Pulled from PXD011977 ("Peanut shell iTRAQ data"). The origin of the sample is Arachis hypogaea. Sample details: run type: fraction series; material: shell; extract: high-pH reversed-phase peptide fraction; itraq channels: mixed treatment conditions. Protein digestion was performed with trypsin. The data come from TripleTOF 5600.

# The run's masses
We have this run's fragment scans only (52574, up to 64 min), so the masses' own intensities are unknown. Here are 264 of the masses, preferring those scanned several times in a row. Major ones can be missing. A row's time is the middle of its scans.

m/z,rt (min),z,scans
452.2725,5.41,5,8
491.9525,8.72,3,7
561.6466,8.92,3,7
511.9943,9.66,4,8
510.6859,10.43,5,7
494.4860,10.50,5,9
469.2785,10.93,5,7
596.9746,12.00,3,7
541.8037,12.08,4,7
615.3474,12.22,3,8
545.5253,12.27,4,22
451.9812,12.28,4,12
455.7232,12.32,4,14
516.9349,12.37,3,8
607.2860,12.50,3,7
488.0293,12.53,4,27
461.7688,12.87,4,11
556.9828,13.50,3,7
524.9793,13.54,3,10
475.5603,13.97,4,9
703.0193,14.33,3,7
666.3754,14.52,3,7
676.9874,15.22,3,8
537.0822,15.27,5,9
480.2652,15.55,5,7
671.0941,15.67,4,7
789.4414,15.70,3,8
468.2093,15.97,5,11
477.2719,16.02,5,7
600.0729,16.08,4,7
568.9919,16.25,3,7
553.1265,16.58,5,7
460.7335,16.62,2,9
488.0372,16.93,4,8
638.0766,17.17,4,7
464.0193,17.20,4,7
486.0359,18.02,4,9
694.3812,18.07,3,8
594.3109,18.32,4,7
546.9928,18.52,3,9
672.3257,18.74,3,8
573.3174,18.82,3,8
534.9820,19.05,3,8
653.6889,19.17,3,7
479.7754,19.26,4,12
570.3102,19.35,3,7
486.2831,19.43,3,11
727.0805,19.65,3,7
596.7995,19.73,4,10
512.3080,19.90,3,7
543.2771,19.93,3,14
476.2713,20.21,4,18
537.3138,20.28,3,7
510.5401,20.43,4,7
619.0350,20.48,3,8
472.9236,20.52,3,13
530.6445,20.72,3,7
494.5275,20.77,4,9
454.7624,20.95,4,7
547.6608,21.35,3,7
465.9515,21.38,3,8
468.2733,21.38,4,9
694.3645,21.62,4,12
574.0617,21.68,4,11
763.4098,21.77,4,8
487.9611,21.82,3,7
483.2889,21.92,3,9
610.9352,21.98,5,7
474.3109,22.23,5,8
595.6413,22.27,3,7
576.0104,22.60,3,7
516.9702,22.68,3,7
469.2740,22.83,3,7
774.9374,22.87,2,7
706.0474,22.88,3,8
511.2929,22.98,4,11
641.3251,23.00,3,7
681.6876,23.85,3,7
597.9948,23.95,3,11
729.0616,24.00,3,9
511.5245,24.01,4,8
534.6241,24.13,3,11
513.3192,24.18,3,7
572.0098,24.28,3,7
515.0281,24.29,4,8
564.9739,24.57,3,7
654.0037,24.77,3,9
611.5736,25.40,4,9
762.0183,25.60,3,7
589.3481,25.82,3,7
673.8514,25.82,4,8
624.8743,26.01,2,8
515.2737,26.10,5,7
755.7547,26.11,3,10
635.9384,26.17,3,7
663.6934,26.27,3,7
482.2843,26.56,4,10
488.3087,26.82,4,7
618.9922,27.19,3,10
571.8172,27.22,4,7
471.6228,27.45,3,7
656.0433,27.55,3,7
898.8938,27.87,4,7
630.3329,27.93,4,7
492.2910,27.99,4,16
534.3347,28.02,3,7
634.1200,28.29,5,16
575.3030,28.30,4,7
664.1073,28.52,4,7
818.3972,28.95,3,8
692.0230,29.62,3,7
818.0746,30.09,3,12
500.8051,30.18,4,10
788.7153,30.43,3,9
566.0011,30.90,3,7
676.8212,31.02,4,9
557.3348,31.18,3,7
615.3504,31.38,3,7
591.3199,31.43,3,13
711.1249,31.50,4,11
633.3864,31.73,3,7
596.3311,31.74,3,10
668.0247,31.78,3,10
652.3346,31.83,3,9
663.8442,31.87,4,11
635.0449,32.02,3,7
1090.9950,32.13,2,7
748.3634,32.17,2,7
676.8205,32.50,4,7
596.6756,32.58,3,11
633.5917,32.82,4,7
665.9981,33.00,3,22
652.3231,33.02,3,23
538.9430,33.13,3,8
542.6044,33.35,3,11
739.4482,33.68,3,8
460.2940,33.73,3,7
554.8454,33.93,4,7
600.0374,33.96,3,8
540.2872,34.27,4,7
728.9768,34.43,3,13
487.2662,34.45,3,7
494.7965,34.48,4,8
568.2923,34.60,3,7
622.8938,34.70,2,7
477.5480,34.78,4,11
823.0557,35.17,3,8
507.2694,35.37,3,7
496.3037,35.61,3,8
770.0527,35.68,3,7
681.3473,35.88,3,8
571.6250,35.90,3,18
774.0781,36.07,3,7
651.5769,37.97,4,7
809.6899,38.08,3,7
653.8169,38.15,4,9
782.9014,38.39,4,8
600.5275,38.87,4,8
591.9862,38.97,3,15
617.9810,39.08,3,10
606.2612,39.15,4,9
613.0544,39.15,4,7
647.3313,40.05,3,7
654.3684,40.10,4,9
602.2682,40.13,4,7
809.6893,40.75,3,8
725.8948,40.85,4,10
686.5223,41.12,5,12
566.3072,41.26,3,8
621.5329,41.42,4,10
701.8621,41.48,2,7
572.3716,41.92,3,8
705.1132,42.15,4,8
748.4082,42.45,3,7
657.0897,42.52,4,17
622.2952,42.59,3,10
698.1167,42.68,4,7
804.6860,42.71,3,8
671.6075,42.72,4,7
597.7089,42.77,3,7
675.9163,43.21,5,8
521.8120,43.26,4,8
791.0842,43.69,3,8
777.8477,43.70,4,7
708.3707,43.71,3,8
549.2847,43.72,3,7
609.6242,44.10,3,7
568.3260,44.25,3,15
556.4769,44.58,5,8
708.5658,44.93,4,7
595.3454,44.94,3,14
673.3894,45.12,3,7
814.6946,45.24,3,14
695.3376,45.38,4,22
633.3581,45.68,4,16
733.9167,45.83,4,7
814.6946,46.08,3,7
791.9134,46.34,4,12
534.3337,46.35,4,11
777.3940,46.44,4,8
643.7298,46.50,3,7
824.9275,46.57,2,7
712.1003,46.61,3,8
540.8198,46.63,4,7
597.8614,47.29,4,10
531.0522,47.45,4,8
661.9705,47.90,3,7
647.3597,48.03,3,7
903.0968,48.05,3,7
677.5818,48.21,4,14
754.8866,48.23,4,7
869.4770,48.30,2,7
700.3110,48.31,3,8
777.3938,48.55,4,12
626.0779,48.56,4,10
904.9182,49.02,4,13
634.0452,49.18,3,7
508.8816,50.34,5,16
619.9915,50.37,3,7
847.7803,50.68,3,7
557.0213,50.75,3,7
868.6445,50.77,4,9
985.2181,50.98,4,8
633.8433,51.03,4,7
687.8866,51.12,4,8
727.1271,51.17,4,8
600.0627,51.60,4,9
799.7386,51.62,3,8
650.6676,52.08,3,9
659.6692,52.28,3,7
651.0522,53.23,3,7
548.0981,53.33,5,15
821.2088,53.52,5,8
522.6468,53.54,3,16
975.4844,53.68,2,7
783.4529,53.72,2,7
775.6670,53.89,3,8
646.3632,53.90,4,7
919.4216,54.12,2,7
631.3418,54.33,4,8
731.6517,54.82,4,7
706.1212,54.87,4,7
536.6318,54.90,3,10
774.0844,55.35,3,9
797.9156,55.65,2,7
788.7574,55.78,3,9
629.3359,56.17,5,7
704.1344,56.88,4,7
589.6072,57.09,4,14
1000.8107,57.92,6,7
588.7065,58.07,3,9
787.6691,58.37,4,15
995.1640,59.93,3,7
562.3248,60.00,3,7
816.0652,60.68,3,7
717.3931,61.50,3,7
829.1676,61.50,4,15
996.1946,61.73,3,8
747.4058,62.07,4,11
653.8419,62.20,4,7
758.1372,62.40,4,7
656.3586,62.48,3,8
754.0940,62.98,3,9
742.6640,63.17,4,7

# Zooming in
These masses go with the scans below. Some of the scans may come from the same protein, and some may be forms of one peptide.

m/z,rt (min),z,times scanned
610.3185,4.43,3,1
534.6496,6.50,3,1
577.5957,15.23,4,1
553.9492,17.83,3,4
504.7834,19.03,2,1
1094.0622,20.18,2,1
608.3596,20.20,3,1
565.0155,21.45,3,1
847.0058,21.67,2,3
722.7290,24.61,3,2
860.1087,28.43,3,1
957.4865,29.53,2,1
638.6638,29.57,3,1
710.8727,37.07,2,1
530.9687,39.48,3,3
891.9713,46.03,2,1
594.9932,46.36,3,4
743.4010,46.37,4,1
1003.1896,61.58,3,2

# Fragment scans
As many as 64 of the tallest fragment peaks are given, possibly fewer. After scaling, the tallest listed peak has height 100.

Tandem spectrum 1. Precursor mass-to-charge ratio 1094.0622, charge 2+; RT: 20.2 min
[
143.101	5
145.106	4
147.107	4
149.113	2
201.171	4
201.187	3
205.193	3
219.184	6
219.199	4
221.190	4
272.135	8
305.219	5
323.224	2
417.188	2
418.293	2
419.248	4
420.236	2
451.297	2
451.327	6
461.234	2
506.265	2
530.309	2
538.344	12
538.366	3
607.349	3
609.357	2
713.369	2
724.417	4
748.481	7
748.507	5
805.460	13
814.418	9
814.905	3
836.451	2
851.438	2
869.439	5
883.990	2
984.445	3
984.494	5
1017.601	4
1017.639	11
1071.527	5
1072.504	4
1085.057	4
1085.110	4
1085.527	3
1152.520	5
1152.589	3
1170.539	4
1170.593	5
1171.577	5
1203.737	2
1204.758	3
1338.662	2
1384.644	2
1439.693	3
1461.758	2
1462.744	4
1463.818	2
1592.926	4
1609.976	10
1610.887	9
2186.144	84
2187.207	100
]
Sequence: (itraq8)-NSTFDDSVPATPLSK(itraq8)
Estimated probability: 90%
Source protein: Uncharacterized protein (Ahy_A08g037763, A0A445BRQ3)
Fragment matches: 419.25 [b1], 451.33 [y1], 538.34 [y2], 748.48 [y4], 869.44 [b5], 984.45 [b6], 1017.64 [y7], 1170.54 [b8], 1203.74 [y9], 1338.66 [b10], 1439.69 [b11]

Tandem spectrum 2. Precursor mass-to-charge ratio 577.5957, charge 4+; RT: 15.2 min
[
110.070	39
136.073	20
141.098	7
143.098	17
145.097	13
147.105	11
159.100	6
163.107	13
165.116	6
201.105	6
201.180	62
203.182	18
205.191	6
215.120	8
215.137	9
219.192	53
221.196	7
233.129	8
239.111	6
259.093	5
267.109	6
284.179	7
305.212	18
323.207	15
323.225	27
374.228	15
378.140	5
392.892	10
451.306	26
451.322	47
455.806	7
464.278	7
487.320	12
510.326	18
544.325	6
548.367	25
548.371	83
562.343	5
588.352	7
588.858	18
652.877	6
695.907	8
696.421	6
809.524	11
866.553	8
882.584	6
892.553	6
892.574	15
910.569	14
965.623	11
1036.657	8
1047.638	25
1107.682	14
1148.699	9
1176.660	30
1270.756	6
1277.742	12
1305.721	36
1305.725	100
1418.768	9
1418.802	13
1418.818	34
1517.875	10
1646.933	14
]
Sequence: (itraq8)-VFEIQVREVEILPK(itraq8)
Estimated probability: 30%
Source protein: Uncharacterized protein (Ahy_B06g083806, A0A444YQL7), if the peptide is right
Fragment matches: 305.21 [tag ion], 451.32 [y1], 548.37 [y2], 588.86 [b7++], 1270.76 [y8-NH3], 1305.73 [b8], 1646.93 [b11]

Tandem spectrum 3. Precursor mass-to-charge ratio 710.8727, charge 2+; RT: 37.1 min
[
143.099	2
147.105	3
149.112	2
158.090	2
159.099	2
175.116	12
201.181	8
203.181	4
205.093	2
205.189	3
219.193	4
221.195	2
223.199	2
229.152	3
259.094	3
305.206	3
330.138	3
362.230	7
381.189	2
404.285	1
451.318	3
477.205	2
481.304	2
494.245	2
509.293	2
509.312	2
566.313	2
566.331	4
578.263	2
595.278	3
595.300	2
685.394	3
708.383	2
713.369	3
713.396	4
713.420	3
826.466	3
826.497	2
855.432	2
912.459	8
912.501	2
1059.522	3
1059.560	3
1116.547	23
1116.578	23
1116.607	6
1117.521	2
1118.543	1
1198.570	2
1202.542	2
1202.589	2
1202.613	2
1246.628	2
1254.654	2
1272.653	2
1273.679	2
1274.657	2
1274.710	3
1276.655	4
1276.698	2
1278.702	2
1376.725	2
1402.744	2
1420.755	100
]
Sequence: (itraq8)-GFGFITFGDR
Estimated probability: 99%
Source protein: Glycine-rich RNA-binding protein (Ahy_B09g099806, A0A444XUR7)
Fragment matches: 158.09 [y1-NH3], 175.12 [y1], 330.14 [y3-NH3], 362.23 [b1], 477.21 [y4-NH3], 481.30 [a2], 494.25 [y4], 509.31 [b2], 566.33 [b3], 578.26 [y5-NH3], 595.28 [y5], 685.39 [a4], 713.40 [b4], 826.47 [b5], 855.43 [y7], 912.46 [y8], 1059.52 [y9], 1246.63 [b9], 1420.76 [p]

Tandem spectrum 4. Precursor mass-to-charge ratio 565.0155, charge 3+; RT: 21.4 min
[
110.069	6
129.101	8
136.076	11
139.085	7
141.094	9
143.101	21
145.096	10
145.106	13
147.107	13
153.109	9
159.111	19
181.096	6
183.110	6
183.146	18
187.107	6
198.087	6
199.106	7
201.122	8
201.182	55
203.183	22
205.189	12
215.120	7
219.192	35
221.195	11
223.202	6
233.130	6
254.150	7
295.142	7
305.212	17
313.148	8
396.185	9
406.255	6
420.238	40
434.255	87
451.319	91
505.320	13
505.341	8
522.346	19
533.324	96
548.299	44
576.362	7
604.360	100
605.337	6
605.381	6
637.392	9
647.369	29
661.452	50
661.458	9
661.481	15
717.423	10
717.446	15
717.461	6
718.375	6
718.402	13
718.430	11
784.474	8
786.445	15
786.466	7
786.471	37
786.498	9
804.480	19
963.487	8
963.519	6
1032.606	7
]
Sequence: (itraq8)-EVAISVEPLK(itraq8)
Estimated probability: 99%
Source protein: Selenium-binding protein (Ahy_B03g068764, A0A445AAR7)
Fragment matches: 187.11 [int(SV)], 201.12 [int(IS)], 305.21 [tag ion], 406.26 [a1], 434.26 [b1], 451.32 [y1], 533.32 [b2], 576.36 [a3], 604.36 [b3], 661.45 [y3], 717.45 [b4], 786.47 [b5-H2O], 804.48 [b5]

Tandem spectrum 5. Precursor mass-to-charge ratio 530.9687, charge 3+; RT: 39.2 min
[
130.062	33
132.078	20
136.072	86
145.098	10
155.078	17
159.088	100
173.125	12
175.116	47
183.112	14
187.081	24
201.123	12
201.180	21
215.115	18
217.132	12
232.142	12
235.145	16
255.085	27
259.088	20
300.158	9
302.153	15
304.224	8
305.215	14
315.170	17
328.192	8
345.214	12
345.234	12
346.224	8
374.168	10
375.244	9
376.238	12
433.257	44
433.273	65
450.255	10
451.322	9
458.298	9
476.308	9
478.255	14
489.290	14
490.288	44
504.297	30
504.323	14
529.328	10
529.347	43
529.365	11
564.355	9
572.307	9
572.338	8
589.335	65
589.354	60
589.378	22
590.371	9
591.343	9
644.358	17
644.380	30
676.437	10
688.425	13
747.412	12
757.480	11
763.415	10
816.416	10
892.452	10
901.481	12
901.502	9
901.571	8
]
Sequence: (itraq8)-QAWGSLDALIGR
Estimated probability: 99%
Source protein: ALOG domain-containing protein (Ahy_B02g058627, A0A445AEZ2)
Fragment matches: 215.12 [y2-NH3], 232.14 [y2], 300.16 [int(LDA)], 305.22 [tag ion], 433.27 [b1], 529.35 [y5], 644.38 [y6], 747.41 [b4]

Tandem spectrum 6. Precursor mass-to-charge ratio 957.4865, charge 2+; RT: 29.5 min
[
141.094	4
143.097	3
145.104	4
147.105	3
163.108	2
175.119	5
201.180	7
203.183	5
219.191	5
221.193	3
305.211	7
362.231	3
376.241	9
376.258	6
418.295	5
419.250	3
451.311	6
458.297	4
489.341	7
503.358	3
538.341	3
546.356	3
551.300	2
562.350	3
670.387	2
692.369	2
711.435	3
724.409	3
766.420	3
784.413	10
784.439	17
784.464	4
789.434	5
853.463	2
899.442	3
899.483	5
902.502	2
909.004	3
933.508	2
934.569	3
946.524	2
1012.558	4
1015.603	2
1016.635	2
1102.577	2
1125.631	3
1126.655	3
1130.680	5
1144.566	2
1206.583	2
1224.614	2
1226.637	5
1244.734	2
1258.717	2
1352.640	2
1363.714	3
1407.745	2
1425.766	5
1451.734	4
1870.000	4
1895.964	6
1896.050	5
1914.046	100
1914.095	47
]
Sequence: (itraq8)-GTVEGFSHIMFATGR
Estimated probability: 90%
Source protein: Glutathione reductase (Ahy_B06g079905, A0A444YGG9)
Fragment matches: 175.12 [y1], 305.21 [tag ion], 362.23 [b1], 551.30 [y5], 562.35 [b3], 1206.58 [y11-NH3], 1352.64 [y12], 1363.71 [b10], 1451.73 [y13]

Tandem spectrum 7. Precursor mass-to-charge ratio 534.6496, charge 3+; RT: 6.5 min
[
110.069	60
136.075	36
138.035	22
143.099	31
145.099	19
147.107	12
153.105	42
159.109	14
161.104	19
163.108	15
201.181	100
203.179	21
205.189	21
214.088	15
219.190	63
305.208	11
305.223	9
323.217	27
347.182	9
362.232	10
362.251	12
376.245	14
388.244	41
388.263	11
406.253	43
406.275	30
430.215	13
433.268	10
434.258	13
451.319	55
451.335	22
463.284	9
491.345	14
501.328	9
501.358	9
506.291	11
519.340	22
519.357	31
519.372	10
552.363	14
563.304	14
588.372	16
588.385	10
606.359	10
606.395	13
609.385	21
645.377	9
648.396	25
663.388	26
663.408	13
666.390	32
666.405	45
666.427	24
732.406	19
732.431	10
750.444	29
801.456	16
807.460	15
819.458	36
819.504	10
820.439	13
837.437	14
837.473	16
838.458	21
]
Sequence: (itraq8)-TISGSSVGGTK(itraq8)
Estimated probability: 99%
Source protein: Enoyl reductase (ER) domain-containing protein (Ahy_A10g050874, A0A445BAT0)
Fragment matches: 305.21 [tag ion], 406.25 [b1], 451.32 [y1], 491.35 [a2], 501.33 [b2-H2O], 519.34 [b2], 552.36 [y2], 588.37 [b3-H2O], 609.39 [y3], 645.38 [b4-H2O], 648.40 [y4-H2O], 663.39 [b4], 666.41 [y4], 732.43 [b5-H2O], 750.44 [b5], 819.46 [b6-H2O], 837.47 [b6]

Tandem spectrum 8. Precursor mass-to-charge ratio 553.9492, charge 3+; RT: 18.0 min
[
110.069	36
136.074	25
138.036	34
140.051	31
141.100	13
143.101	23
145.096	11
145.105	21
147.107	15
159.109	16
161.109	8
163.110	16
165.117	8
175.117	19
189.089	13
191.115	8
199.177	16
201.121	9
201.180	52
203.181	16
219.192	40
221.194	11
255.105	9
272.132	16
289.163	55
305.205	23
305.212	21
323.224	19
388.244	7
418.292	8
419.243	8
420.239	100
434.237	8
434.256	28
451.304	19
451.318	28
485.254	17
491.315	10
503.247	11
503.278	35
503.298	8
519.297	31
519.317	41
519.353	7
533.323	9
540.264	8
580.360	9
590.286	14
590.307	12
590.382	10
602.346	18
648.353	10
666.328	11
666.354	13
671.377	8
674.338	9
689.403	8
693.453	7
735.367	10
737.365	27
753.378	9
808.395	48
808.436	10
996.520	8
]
Sequence: (itraq8)-DVM(ox)SVAFSVDNR
Estimated probability: 99%
Source protein: Uncharacterized protein (Ahy_B05g075272, A0A444Z0X7)
Fragment matches: 175.12 [y1], 272.13 [y2-NH3], 289.16 [y2], 305.21 [tag ion], 420.24 [b1], 485.25 [y4-H2O], 491.32 [a2], 503.25 [y4], 519.32 [b2], 590.29 [y5], 602.35 [b3-CH4SO], 666.35 [b3], 735.37 [b4-H2O], 737.37 [y6], 753.38 [b4], 808.40 [y7]

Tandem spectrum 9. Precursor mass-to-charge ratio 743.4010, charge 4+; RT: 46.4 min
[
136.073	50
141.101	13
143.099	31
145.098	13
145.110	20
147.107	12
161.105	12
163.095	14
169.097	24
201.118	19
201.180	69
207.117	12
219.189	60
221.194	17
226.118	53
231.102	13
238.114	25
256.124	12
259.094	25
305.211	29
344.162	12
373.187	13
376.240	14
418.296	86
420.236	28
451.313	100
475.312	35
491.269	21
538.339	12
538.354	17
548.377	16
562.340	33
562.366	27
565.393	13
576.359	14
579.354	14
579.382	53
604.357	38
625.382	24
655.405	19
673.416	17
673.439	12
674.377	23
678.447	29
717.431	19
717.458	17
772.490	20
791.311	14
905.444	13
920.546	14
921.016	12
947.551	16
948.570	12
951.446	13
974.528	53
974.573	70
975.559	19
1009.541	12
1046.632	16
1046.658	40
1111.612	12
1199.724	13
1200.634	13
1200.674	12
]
Sequence: (itraq8)-LGPTVSDPQFLFSC(cam)APASLVQK(itraq8)
Estimated probability: 90%
Source protein: Peptidase A1 domain-containing protein (Ahy_A06g027417, A0A445CNK3)
Fragment matches: 305.21 [tag ion], 373.19 [int(PQF)], 418.30 [b1], 451.31 [y1], 475.31 [b2], 562.34 [y2-NH3], 579.38 [y2], 655.41 [b4-H2O], 673.42 [b4], 674.38 [y10-NH3++], 678.45 [y3], 772.49 [b5], 974.53 [b7], 1046.66 [y7]

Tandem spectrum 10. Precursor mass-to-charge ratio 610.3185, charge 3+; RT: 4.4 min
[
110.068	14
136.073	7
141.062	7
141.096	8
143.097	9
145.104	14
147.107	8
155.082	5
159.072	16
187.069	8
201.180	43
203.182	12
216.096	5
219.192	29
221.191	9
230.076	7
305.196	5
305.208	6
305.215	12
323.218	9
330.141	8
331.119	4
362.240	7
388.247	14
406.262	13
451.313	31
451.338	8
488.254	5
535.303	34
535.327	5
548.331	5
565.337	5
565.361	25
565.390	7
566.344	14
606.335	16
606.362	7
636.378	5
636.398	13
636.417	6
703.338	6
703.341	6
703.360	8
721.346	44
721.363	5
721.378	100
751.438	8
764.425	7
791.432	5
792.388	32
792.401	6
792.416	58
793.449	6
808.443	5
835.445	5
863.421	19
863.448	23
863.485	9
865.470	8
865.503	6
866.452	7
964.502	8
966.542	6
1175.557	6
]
Sequence: (itraq8)-TEADAATGGN(deam)ANK(itraq8)
Estimated probability: 95%
Source protein: Uncharacterized protein (Ahy_B05g075272, A0A444Z0X7)
Fragment matches: 216.10 [int(TGG)], 230.08 [int(GGN(deam))], 305.22 [tag ion], 406.26 [b1], 451.31 [y1], 535.30 [b2], 548.33 [y2-NH3], 565.36 [y2], 606.34 [b3], 636.40 [y3], 703.34 [y12-H2O++], 703.36 [b4-H2O], 721.36 [b4], 751.44 [y4], 791.43 [y5-NH3], 792.40 [b5], 808.44 [y5], 835.45 [a6], 863.45 [b6], 865.47 [y6], 964.50 [b7], 1175.56 [b10-H2O]

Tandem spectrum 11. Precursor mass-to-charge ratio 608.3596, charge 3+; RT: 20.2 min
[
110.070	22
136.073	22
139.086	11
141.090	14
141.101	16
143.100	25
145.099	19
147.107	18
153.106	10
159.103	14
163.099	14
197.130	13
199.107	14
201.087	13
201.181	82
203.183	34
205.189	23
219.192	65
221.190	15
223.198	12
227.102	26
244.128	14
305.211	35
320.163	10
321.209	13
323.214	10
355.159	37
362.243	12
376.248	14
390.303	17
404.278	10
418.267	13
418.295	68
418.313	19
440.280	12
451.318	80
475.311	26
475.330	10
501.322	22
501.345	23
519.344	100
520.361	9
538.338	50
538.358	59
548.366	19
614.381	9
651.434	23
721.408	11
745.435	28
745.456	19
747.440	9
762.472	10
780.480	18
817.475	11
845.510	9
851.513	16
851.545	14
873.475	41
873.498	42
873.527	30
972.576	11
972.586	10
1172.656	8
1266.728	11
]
Sequence: (itraq8)-LTPEQVAEISK(itraq8)
Estimated probability: 99%
Source protein: Inhibitor I9 domain-containing protein (Ahy_B02g060016, A0A445AHU6)
Fragment matches: 305.21 [tag ion], 355.16 [int(PEQ)], 390.30 [a1], 418.30 [b1], 451.32 [y1], 519.34 [b2], 538.36 [y2], 651.43 [y3], 745.44 [b4], 762.47 [y4-H2O], 780.48 [y4], 851.51 [y5], 873.50 [b5], 972.58 [b6], 1172.66 [b8]

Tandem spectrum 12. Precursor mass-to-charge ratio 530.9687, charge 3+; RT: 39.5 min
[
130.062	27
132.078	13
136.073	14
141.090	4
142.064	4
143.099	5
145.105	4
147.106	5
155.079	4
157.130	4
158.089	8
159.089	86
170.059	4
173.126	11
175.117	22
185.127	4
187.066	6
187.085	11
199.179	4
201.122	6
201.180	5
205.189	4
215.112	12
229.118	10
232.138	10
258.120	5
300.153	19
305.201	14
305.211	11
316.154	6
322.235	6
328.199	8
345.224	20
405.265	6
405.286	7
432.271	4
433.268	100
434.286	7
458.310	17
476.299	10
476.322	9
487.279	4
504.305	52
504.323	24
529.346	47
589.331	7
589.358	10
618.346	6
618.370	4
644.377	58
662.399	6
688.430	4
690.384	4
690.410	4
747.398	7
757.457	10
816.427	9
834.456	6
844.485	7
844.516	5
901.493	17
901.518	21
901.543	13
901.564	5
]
Same precursor as scan 5 and at about the same time. Recurring here: scan 5's b1, b4, y2, y5 and y6.
Sequence: (itraq8)-QAWGSLDALIGR
Estimated probability: 99%
Source protein: ALOG domain-containing protein (Ahy_B02g058627, A0A445AEZ2)
Fragment matches: 159.09 [W immonium], 173.13 [int(SL-CO)], 175.12 [y1], 185.13 [int(AL)], 201.12 [int(SL)], 215.11 [y2-NH3], 229.12 [int(LD)], 232.14 [y2], 300.15 [int(LDA)], 305.21 [tag ion], 328.20 [y3-NH3], 345.22 [y3], 433.27 [b1], 458.31 [y4], 476.32 [a2], 487.28 [b2-NH3], 504.31 [b2], 529.35 [y5], 644.38 [y6], 662.40 [a3], 690.38 [b3], 747.40 [b4], 757.46 [y7], 816.43 [b5-H2O], 834.46 [b5], 844.49 [y8], 901.52 [y9]

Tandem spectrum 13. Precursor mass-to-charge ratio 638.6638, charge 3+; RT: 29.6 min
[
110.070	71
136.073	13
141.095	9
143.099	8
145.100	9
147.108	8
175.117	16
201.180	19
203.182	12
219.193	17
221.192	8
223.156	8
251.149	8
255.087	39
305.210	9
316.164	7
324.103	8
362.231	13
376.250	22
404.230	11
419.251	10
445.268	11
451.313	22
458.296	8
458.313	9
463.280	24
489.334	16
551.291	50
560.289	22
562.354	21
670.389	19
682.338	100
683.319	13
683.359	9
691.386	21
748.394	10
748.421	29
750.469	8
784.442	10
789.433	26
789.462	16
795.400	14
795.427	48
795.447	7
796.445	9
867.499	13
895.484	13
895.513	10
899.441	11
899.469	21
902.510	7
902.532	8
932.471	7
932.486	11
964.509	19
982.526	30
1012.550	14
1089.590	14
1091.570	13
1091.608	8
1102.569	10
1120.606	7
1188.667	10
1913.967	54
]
Same neutral mass as scan 6, in a different charge state and at about the same time. Shared peaks include that scan's b1, b3, y1 and y5.
Sequence: (itraq8)-GTVEGFSHIMFATGR
Estimated probability: 99%
Source protein: Glutathione reductase (Ahy_B06g079905, A0A444YGG9)
Fragment matches: 110.07 [H immonium], 175.12 [y1], 223.16 [int(HI-CO)], 251.15 [int(HI)], 305.21 [tag ion], 316.16 [y3-NH3], 362.23 [b1], 404.23 [y4], 445.27 [b2-H2O], 463.28 [b2], 551.29 [y5], 560.29 [b8++], 562.35 [b3], 682.34 [y6], 691.39 [b4], 748.42 [b5], 795.43 [y7], 895.48 [b6], 932.47 [y8], 964.51 [b7-H2O], 982.53 [b7]

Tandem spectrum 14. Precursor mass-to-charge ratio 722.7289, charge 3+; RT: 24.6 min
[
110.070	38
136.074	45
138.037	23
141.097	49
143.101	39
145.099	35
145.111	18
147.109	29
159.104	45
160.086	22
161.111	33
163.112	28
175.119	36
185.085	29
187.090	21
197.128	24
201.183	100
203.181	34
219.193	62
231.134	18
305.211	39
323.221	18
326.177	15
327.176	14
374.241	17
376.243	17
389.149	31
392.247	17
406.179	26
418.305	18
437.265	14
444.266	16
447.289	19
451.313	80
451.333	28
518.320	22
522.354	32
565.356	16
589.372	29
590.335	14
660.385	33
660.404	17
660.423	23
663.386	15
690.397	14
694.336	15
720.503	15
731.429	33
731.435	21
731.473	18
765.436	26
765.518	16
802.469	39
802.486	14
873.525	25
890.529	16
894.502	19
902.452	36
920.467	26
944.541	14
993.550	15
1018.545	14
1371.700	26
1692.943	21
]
Sequence: (itraq8)-AAAAAAAAAGTAVENEAK(itraq8)
Estimated probability: 99%
Source protein: Eukaryotic translation initiation factor 5B (Ahy_A09g041678, A0A445BDH9)
Fragment matches: 305.21 [tag ion], 376.24 [b1], 447.29 [b2], 451.31 [y1], 518.32 [b3], 522.35 [y2], 589.37 [b4], 660.40 [b5], 731.44 [b6], 765.44 [y4], 802.47 [b7], 873.53 [b8], 944.54 [b9], 993.55 [y6]

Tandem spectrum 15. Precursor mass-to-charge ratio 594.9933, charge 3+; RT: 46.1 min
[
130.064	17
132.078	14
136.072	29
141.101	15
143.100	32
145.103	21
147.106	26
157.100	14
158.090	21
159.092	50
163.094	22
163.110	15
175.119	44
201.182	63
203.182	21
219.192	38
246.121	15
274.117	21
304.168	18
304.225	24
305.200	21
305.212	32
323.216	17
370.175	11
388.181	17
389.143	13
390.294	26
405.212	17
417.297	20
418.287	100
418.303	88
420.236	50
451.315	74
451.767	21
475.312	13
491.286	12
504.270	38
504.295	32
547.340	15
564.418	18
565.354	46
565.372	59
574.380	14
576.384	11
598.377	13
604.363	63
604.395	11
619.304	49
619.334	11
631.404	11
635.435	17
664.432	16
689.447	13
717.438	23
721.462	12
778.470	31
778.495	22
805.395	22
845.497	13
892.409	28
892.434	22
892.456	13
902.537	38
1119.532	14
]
Sequence: (itraq8)-IFVGGLSWDVTER
Estimated probability: 99%
Source protein: Glycine-rich RNA-binding protein (Ahy_B09g099806, A0A444XUR7)
Fragment matches: 158.09 [y1-NH3], 159.09 [W immonium], 175.12 [y1], 305.21 [tag ion], 388.18 [y3-NH3], 389.14 [int(SWD)], 390.29 [a1], 405.21 [y3], 418.30 [b1], 504.27 [y4], 565.37 [b2], 619.30 [y5], 664.43 [b3], 721.46 [b4], 778.47 [b5], 805.40 [y6], 892.41 [y7], 1119.53 [y10]

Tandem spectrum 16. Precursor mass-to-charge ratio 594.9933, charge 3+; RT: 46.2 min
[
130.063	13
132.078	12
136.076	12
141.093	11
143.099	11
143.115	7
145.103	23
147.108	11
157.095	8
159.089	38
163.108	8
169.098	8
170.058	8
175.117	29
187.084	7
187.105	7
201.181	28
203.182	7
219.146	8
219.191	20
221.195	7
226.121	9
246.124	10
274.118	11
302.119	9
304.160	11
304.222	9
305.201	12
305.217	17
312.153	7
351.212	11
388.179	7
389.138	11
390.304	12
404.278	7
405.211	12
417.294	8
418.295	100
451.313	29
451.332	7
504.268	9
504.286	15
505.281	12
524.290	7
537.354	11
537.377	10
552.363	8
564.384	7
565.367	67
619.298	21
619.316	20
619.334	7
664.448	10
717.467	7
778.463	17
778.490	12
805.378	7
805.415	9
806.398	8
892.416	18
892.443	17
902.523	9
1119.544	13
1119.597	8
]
Same precursor as scan 15 and at about the same time. The peaks in common include scan 15's b2, b5, y1, y3, y5, y6, y7 and y10.
Sequence: (itraq8)-IFVGGLSWDVTER
Estimated probability: 99%
Source protein: Glycine-rich RNA-binding protein (Ahy_B09g099806, A0A444XUR7)
Fragment matches: 157.10 [int(VG)], 159.09 [W immonium], 175.12 [y1], 246.12 [int(SW-CO)], 274.12 [int(SW)], 304.16 [y2], 388.18 [y3-NH3], 390.30 [a1], 405.21 [y3], 418.30 [b1], 504.29 [y4], 537.38 [a2], 565.37 [b2], 619.30 [y5], 778.46 [b5], 805.38 [y6], 892.42 [y7], 1119.54 [y10]

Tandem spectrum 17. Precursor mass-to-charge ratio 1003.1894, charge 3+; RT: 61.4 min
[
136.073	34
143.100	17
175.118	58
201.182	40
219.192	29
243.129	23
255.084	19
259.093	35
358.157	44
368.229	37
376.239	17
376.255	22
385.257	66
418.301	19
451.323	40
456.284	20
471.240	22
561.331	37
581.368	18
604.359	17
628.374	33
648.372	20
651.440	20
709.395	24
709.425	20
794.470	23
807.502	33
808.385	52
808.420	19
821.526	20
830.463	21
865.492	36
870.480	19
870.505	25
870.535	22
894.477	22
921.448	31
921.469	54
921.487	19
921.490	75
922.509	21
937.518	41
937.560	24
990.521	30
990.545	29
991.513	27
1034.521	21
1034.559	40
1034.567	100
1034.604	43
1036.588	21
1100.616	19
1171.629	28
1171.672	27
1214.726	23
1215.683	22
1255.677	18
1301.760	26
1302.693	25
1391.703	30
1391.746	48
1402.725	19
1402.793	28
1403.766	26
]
Sequence: (itraq8)-RFQEQVYC(cam)LSPDIVNMAISK(itraq8) via the M+1 peak
Estimated probability: 20%
Competing matches: (itraq8)-RFQEQVYC(cam)LSPDIVN(deam)MAISK(itraq8), probability 10%
Deamidation and a 13C precursor both add about 1 Da.
Source protein: Ubiquitin-like protease family profile domain-containing protein (Ahy_A06g026131, A0A445CJH6), if the peptide is right
Fragment matches (best match): 451.32 [y1], 651.44 [y3], 808.42 [b10++], 865.49 [b4], 1255.68 [b7]

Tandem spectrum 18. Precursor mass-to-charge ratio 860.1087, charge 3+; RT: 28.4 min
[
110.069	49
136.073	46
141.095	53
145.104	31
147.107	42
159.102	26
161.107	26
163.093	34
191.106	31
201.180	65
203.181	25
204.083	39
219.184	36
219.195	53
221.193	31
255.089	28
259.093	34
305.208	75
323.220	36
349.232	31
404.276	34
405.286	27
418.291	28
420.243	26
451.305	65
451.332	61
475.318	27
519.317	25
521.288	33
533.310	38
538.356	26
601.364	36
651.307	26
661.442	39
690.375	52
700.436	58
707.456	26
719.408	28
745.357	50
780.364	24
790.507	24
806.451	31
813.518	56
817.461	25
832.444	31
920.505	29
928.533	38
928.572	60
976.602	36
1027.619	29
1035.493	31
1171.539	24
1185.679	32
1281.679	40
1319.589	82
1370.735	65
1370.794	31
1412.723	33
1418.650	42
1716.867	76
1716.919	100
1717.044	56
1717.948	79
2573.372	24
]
Sequence: (itraq8)-TDDGSWSHEVAISVEPLK(itraq8)
Estimated probability: 90%
Source protein: Selenium-binding protein (Ahy_B03g068764, A0A445AAR7)
Fragment matches: 110.07 [H immonium], 521.29 [b2], 661.44 [y3], 745.36 [b11++], 780.36 [b5], 790.51 [y4], 976.60 [y6], 1319.59 [b9], 1370.79 [y10-H2O], 1418.65 [b10]

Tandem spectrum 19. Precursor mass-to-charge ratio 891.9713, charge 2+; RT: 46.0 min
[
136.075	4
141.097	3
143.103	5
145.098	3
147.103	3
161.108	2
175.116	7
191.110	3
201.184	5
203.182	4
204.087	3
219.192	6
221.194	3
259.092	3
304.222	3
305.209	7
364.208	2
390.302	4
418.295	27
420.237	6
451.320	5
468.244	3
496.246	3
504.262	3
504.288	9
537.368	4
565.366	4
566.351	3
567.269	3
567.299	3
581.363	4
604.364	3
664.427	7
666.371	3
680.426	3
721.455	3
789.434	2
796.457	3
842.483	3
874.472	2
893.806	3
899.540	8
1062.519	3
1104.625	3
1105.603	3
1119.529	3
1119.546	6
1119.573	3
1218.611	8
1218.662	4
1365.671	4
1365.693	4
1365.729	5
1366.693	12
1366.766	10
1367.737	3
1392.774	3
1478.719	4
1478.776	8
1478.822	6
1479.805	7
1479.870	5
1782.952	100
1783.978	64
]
Same neutral mass as scan 15, at another charge and at about the same time. Recurring here: that scan's b1, b2, b3, b4, y1 and y10.
Sequence: (itraq8)-IFVGGLSWDVTER
Estimated probability: 99%
Source protein: Glycine-rich RNA-binding protein (Ahy_B09g099806, A0A444XUR7)
Fragment matches: 175.12 [y1], 390.30 [a1], 418.30 [b1], 504.29 [y4], 537.37 [a2], 565.37 [b2], 664.43 [b3], 721.46 [b4], 1062.52 [y9], 1119.55 [y10], 1218.61 [y11], 1365.67 [y12], 1479.81 [b11]

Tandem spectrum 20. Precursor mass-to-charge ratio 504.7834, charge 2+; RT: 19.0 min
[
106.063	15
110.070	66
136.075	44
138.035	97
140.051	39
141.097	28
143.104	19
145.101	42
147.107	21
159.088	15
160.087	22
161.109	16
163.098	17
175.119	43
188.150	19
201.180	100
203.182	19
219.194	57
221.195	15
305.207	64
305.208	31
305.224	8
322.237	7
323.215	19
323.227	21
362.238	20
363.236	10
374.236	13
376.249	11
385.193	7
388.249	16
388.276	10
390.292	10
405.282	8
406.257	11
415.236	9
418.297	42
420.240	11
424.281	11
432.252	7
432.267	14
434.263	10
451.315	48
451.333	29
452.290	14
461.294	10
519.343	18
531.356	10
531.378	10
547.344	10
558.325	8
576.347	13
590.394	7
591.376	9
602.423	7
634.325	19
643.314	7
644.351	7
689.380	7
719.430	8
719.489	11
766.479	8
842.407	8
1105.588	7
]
Sequence: not identified

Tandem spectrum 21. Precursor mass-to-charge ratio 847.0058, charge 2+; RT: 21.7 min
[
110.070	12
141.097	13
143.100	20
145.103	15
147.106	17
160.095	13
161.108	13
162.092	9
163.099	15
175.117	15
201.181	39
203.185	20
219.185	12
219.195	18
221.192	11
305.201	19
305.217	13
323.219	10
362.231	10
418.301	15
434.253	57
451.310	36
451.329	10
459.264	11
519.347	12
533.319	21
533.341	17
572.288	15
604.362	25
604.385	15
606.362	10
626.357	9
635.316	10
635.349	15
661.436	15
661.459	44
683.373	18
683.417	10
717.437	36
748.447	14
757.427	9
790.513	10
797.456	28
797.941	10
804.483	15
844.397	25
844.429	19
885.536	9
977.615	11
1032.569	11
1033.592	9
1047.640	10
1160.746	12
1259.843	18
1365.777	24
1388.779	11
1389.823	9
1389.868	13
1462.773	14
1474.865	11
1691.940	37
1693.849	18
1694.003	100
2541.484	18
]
Same neutral mass as scan 4, in a different charge state and at about the same time. The peaks in common include that scan's b1, b2, b3, b4, b5, y1 and y3.
Sequence: (itraq8)-EVAISVEPLK(itraq8)
Estimated probability: 99%
Source protein: Selenium-binding protein (Ahy_B03g068764, A0A445AAR7)
Fragment matches: 434.25 [b1], 451.31 [y1], 533.32 [b2], 604.36 [b3], 661.46 [y3], 717.44 [b4], 790.51 [y4], 804.48 [b5], 885.54 [b6-H2O], 1032.57 [b7]

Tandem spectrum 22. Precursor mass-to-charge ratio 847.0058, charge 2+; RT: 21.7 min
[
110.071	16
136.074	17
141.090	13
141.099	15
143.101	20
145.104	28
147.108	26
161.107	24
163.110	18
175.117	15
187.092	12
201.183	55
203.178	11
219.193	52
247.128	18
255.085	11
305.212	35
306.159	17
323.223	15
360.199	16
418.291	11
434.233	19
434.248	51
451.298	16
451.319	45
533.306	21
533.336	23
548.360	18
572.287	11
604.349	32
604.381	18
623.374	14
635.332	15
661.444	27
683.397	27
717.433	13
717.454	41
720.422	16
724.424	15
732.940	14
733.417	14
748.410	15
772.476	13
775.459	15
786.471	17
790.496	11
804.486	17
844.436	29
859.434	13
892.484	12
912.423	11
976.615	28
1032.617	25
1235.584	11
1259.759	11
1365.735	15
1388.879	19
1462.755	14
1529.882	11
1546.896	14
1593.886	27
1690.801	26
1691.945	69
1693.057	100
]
The same precursor as scan 21 and at about the same time. The peaks in common include scan 21's b1, b3, b4, b5, y1, y3 and y4.
Sequence: (itraq8)-EVAISVEPLK(itraq8)
Estimated probability: 99%
Source protein: Selenium-binding protein (Ahy_B03g068764, A0A445AAR7)
Fragment matches: 305.21 [tag ion], 434.25 [b1], 451.32 [y1], 604.35 [b3], 661.44 [y3], 717.45 [b4], 772.48 [y4-H2O], 786.47 [b5-H2O], 790.50 [y4], 804.49 [b5], 976.62 [y6]

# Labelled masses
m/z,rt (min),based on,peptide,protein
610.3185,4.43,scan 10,(itraq8)-TEADAATGGN(deam)ANK(itraq8),Uncharacterized protein (A0A444Z0X7)
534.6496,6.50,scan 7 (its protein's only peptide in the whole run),(itraq8)-TISGSSVGGTK(itraq8),Enoyl reductase (ER) domain-containing protein (A0A445BAT0) (rests on one peptide)
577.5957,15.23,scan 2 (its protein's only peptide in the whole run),(itraq8)-VFEIQVREVEILPK(itraq8) (only a guess),"Uncharacterized protein (A0A444YQL7), if the peptide is right (rests on one peptide)"
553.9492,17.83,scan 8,(itraq8)-DVM(ox)SVAFSVDNR,Uncharacterized protein (A0A444Z0X7)
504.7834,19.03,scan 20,unknown,-
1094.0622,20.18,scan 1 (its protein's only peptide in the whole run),(itraq8)-NSTFDDSVPATPLSK(itraq8),Uncharacterized protein (A0A445BRQ3) (rests on one peptide)
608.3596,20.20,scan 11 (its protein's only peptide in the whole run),(itraq8)-LTPEQVAEISK(itraq8),Inhibitor I9 domain-containing protein (A0A445AHU6) (rests on one peptide)
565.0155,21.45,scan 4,(itraq8)-EVAISVEPLK(itraq8),Selenium-binding protein (A0A445AAR7)
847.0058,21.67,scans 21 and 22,(itraq8)-EVAISVEPLK(itraq8),Selenium-binding protein (A0A445AAR7)
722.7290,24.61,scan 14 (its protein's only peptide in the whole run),(itraq8)-AAAAAAAAAGTAVENEAK(itraq8),Eukaryotic translation initiation factor 5B (A0A445BDH9) (rests on one peptide)
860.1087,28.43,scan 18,(itraq8)-TDDGSWSHEVAISVEPLK(itraq8),Selenium-binding protein (A0A445AAR7)
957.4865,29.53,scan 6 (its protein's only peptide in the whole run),(itraq8)-GTVEGFSHIMFATGR,Glutathione reductase (A0A444YGG9) (rests on one peptide)
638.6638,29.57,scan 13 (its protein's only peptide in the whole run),(itraq8)-GTVEGFSHIMFATGR,Glutathione reductase (A0A444YGG9) (rests on one peptide)
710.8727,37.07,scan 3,(itraq8)-GFGFITFGDR,Glycine-rich RNA-binding protein (A0A444XUR7)
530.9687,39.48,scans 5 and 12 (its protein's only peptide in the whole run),(itraq8)-QAWGSLDALIGR,ALOG domain-containing protein (A0A445AEZ2) (rests on one peptide)
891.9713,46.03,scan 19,(itraq8)-IFVGGLSWDVTER,Glycine-rich RNA-binding protein (A0A444XUR7)
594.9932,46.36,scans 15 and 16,(itraq8)-IFVGGLSWDVTER,Glycine-rich RNA-binding protein (A0A444XUR7)
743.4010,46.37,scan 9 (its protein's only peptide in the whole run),(itraq8)-LGPTVSDPQFLFSC(cam)APASLVQK(itraq8),Peptidase A1 domain-containing protein (A0A445CNK3) (rests on one peptide)
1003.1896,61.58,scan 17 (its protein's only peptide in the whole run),(itraq8)-RFQEQVYC(cam)LSPDIVNMAISK(itraq8) via the M+1 peak (only a guess),"Ubiquitin-like protease family profile domain-containing protein (A0A445CJH6), if the peptide is right (rests on one peptide)"

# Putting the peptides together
- Scans 3, 15, 16 and 19: 2 peptides of Glycine-rich RNA-binding protein (Ahy_B09g099806, A0A444XUR7). These scans cover residues 9-21 and 86-95 of its 315 residues.
- Scans 4, 18, 21 and 22: 2 peptides of Selenium-binding protein (Ahy_B03g068764, A0A445AAR7). These scans cover residues 302-319 of its 494 residues.
- Scans 8 and 10: 2 peptides of Uncharacterized protein (Ahy_B05g075272, A0A444Z0X7). These scans cover residues 107-118 and 277-289 of its 775 residues.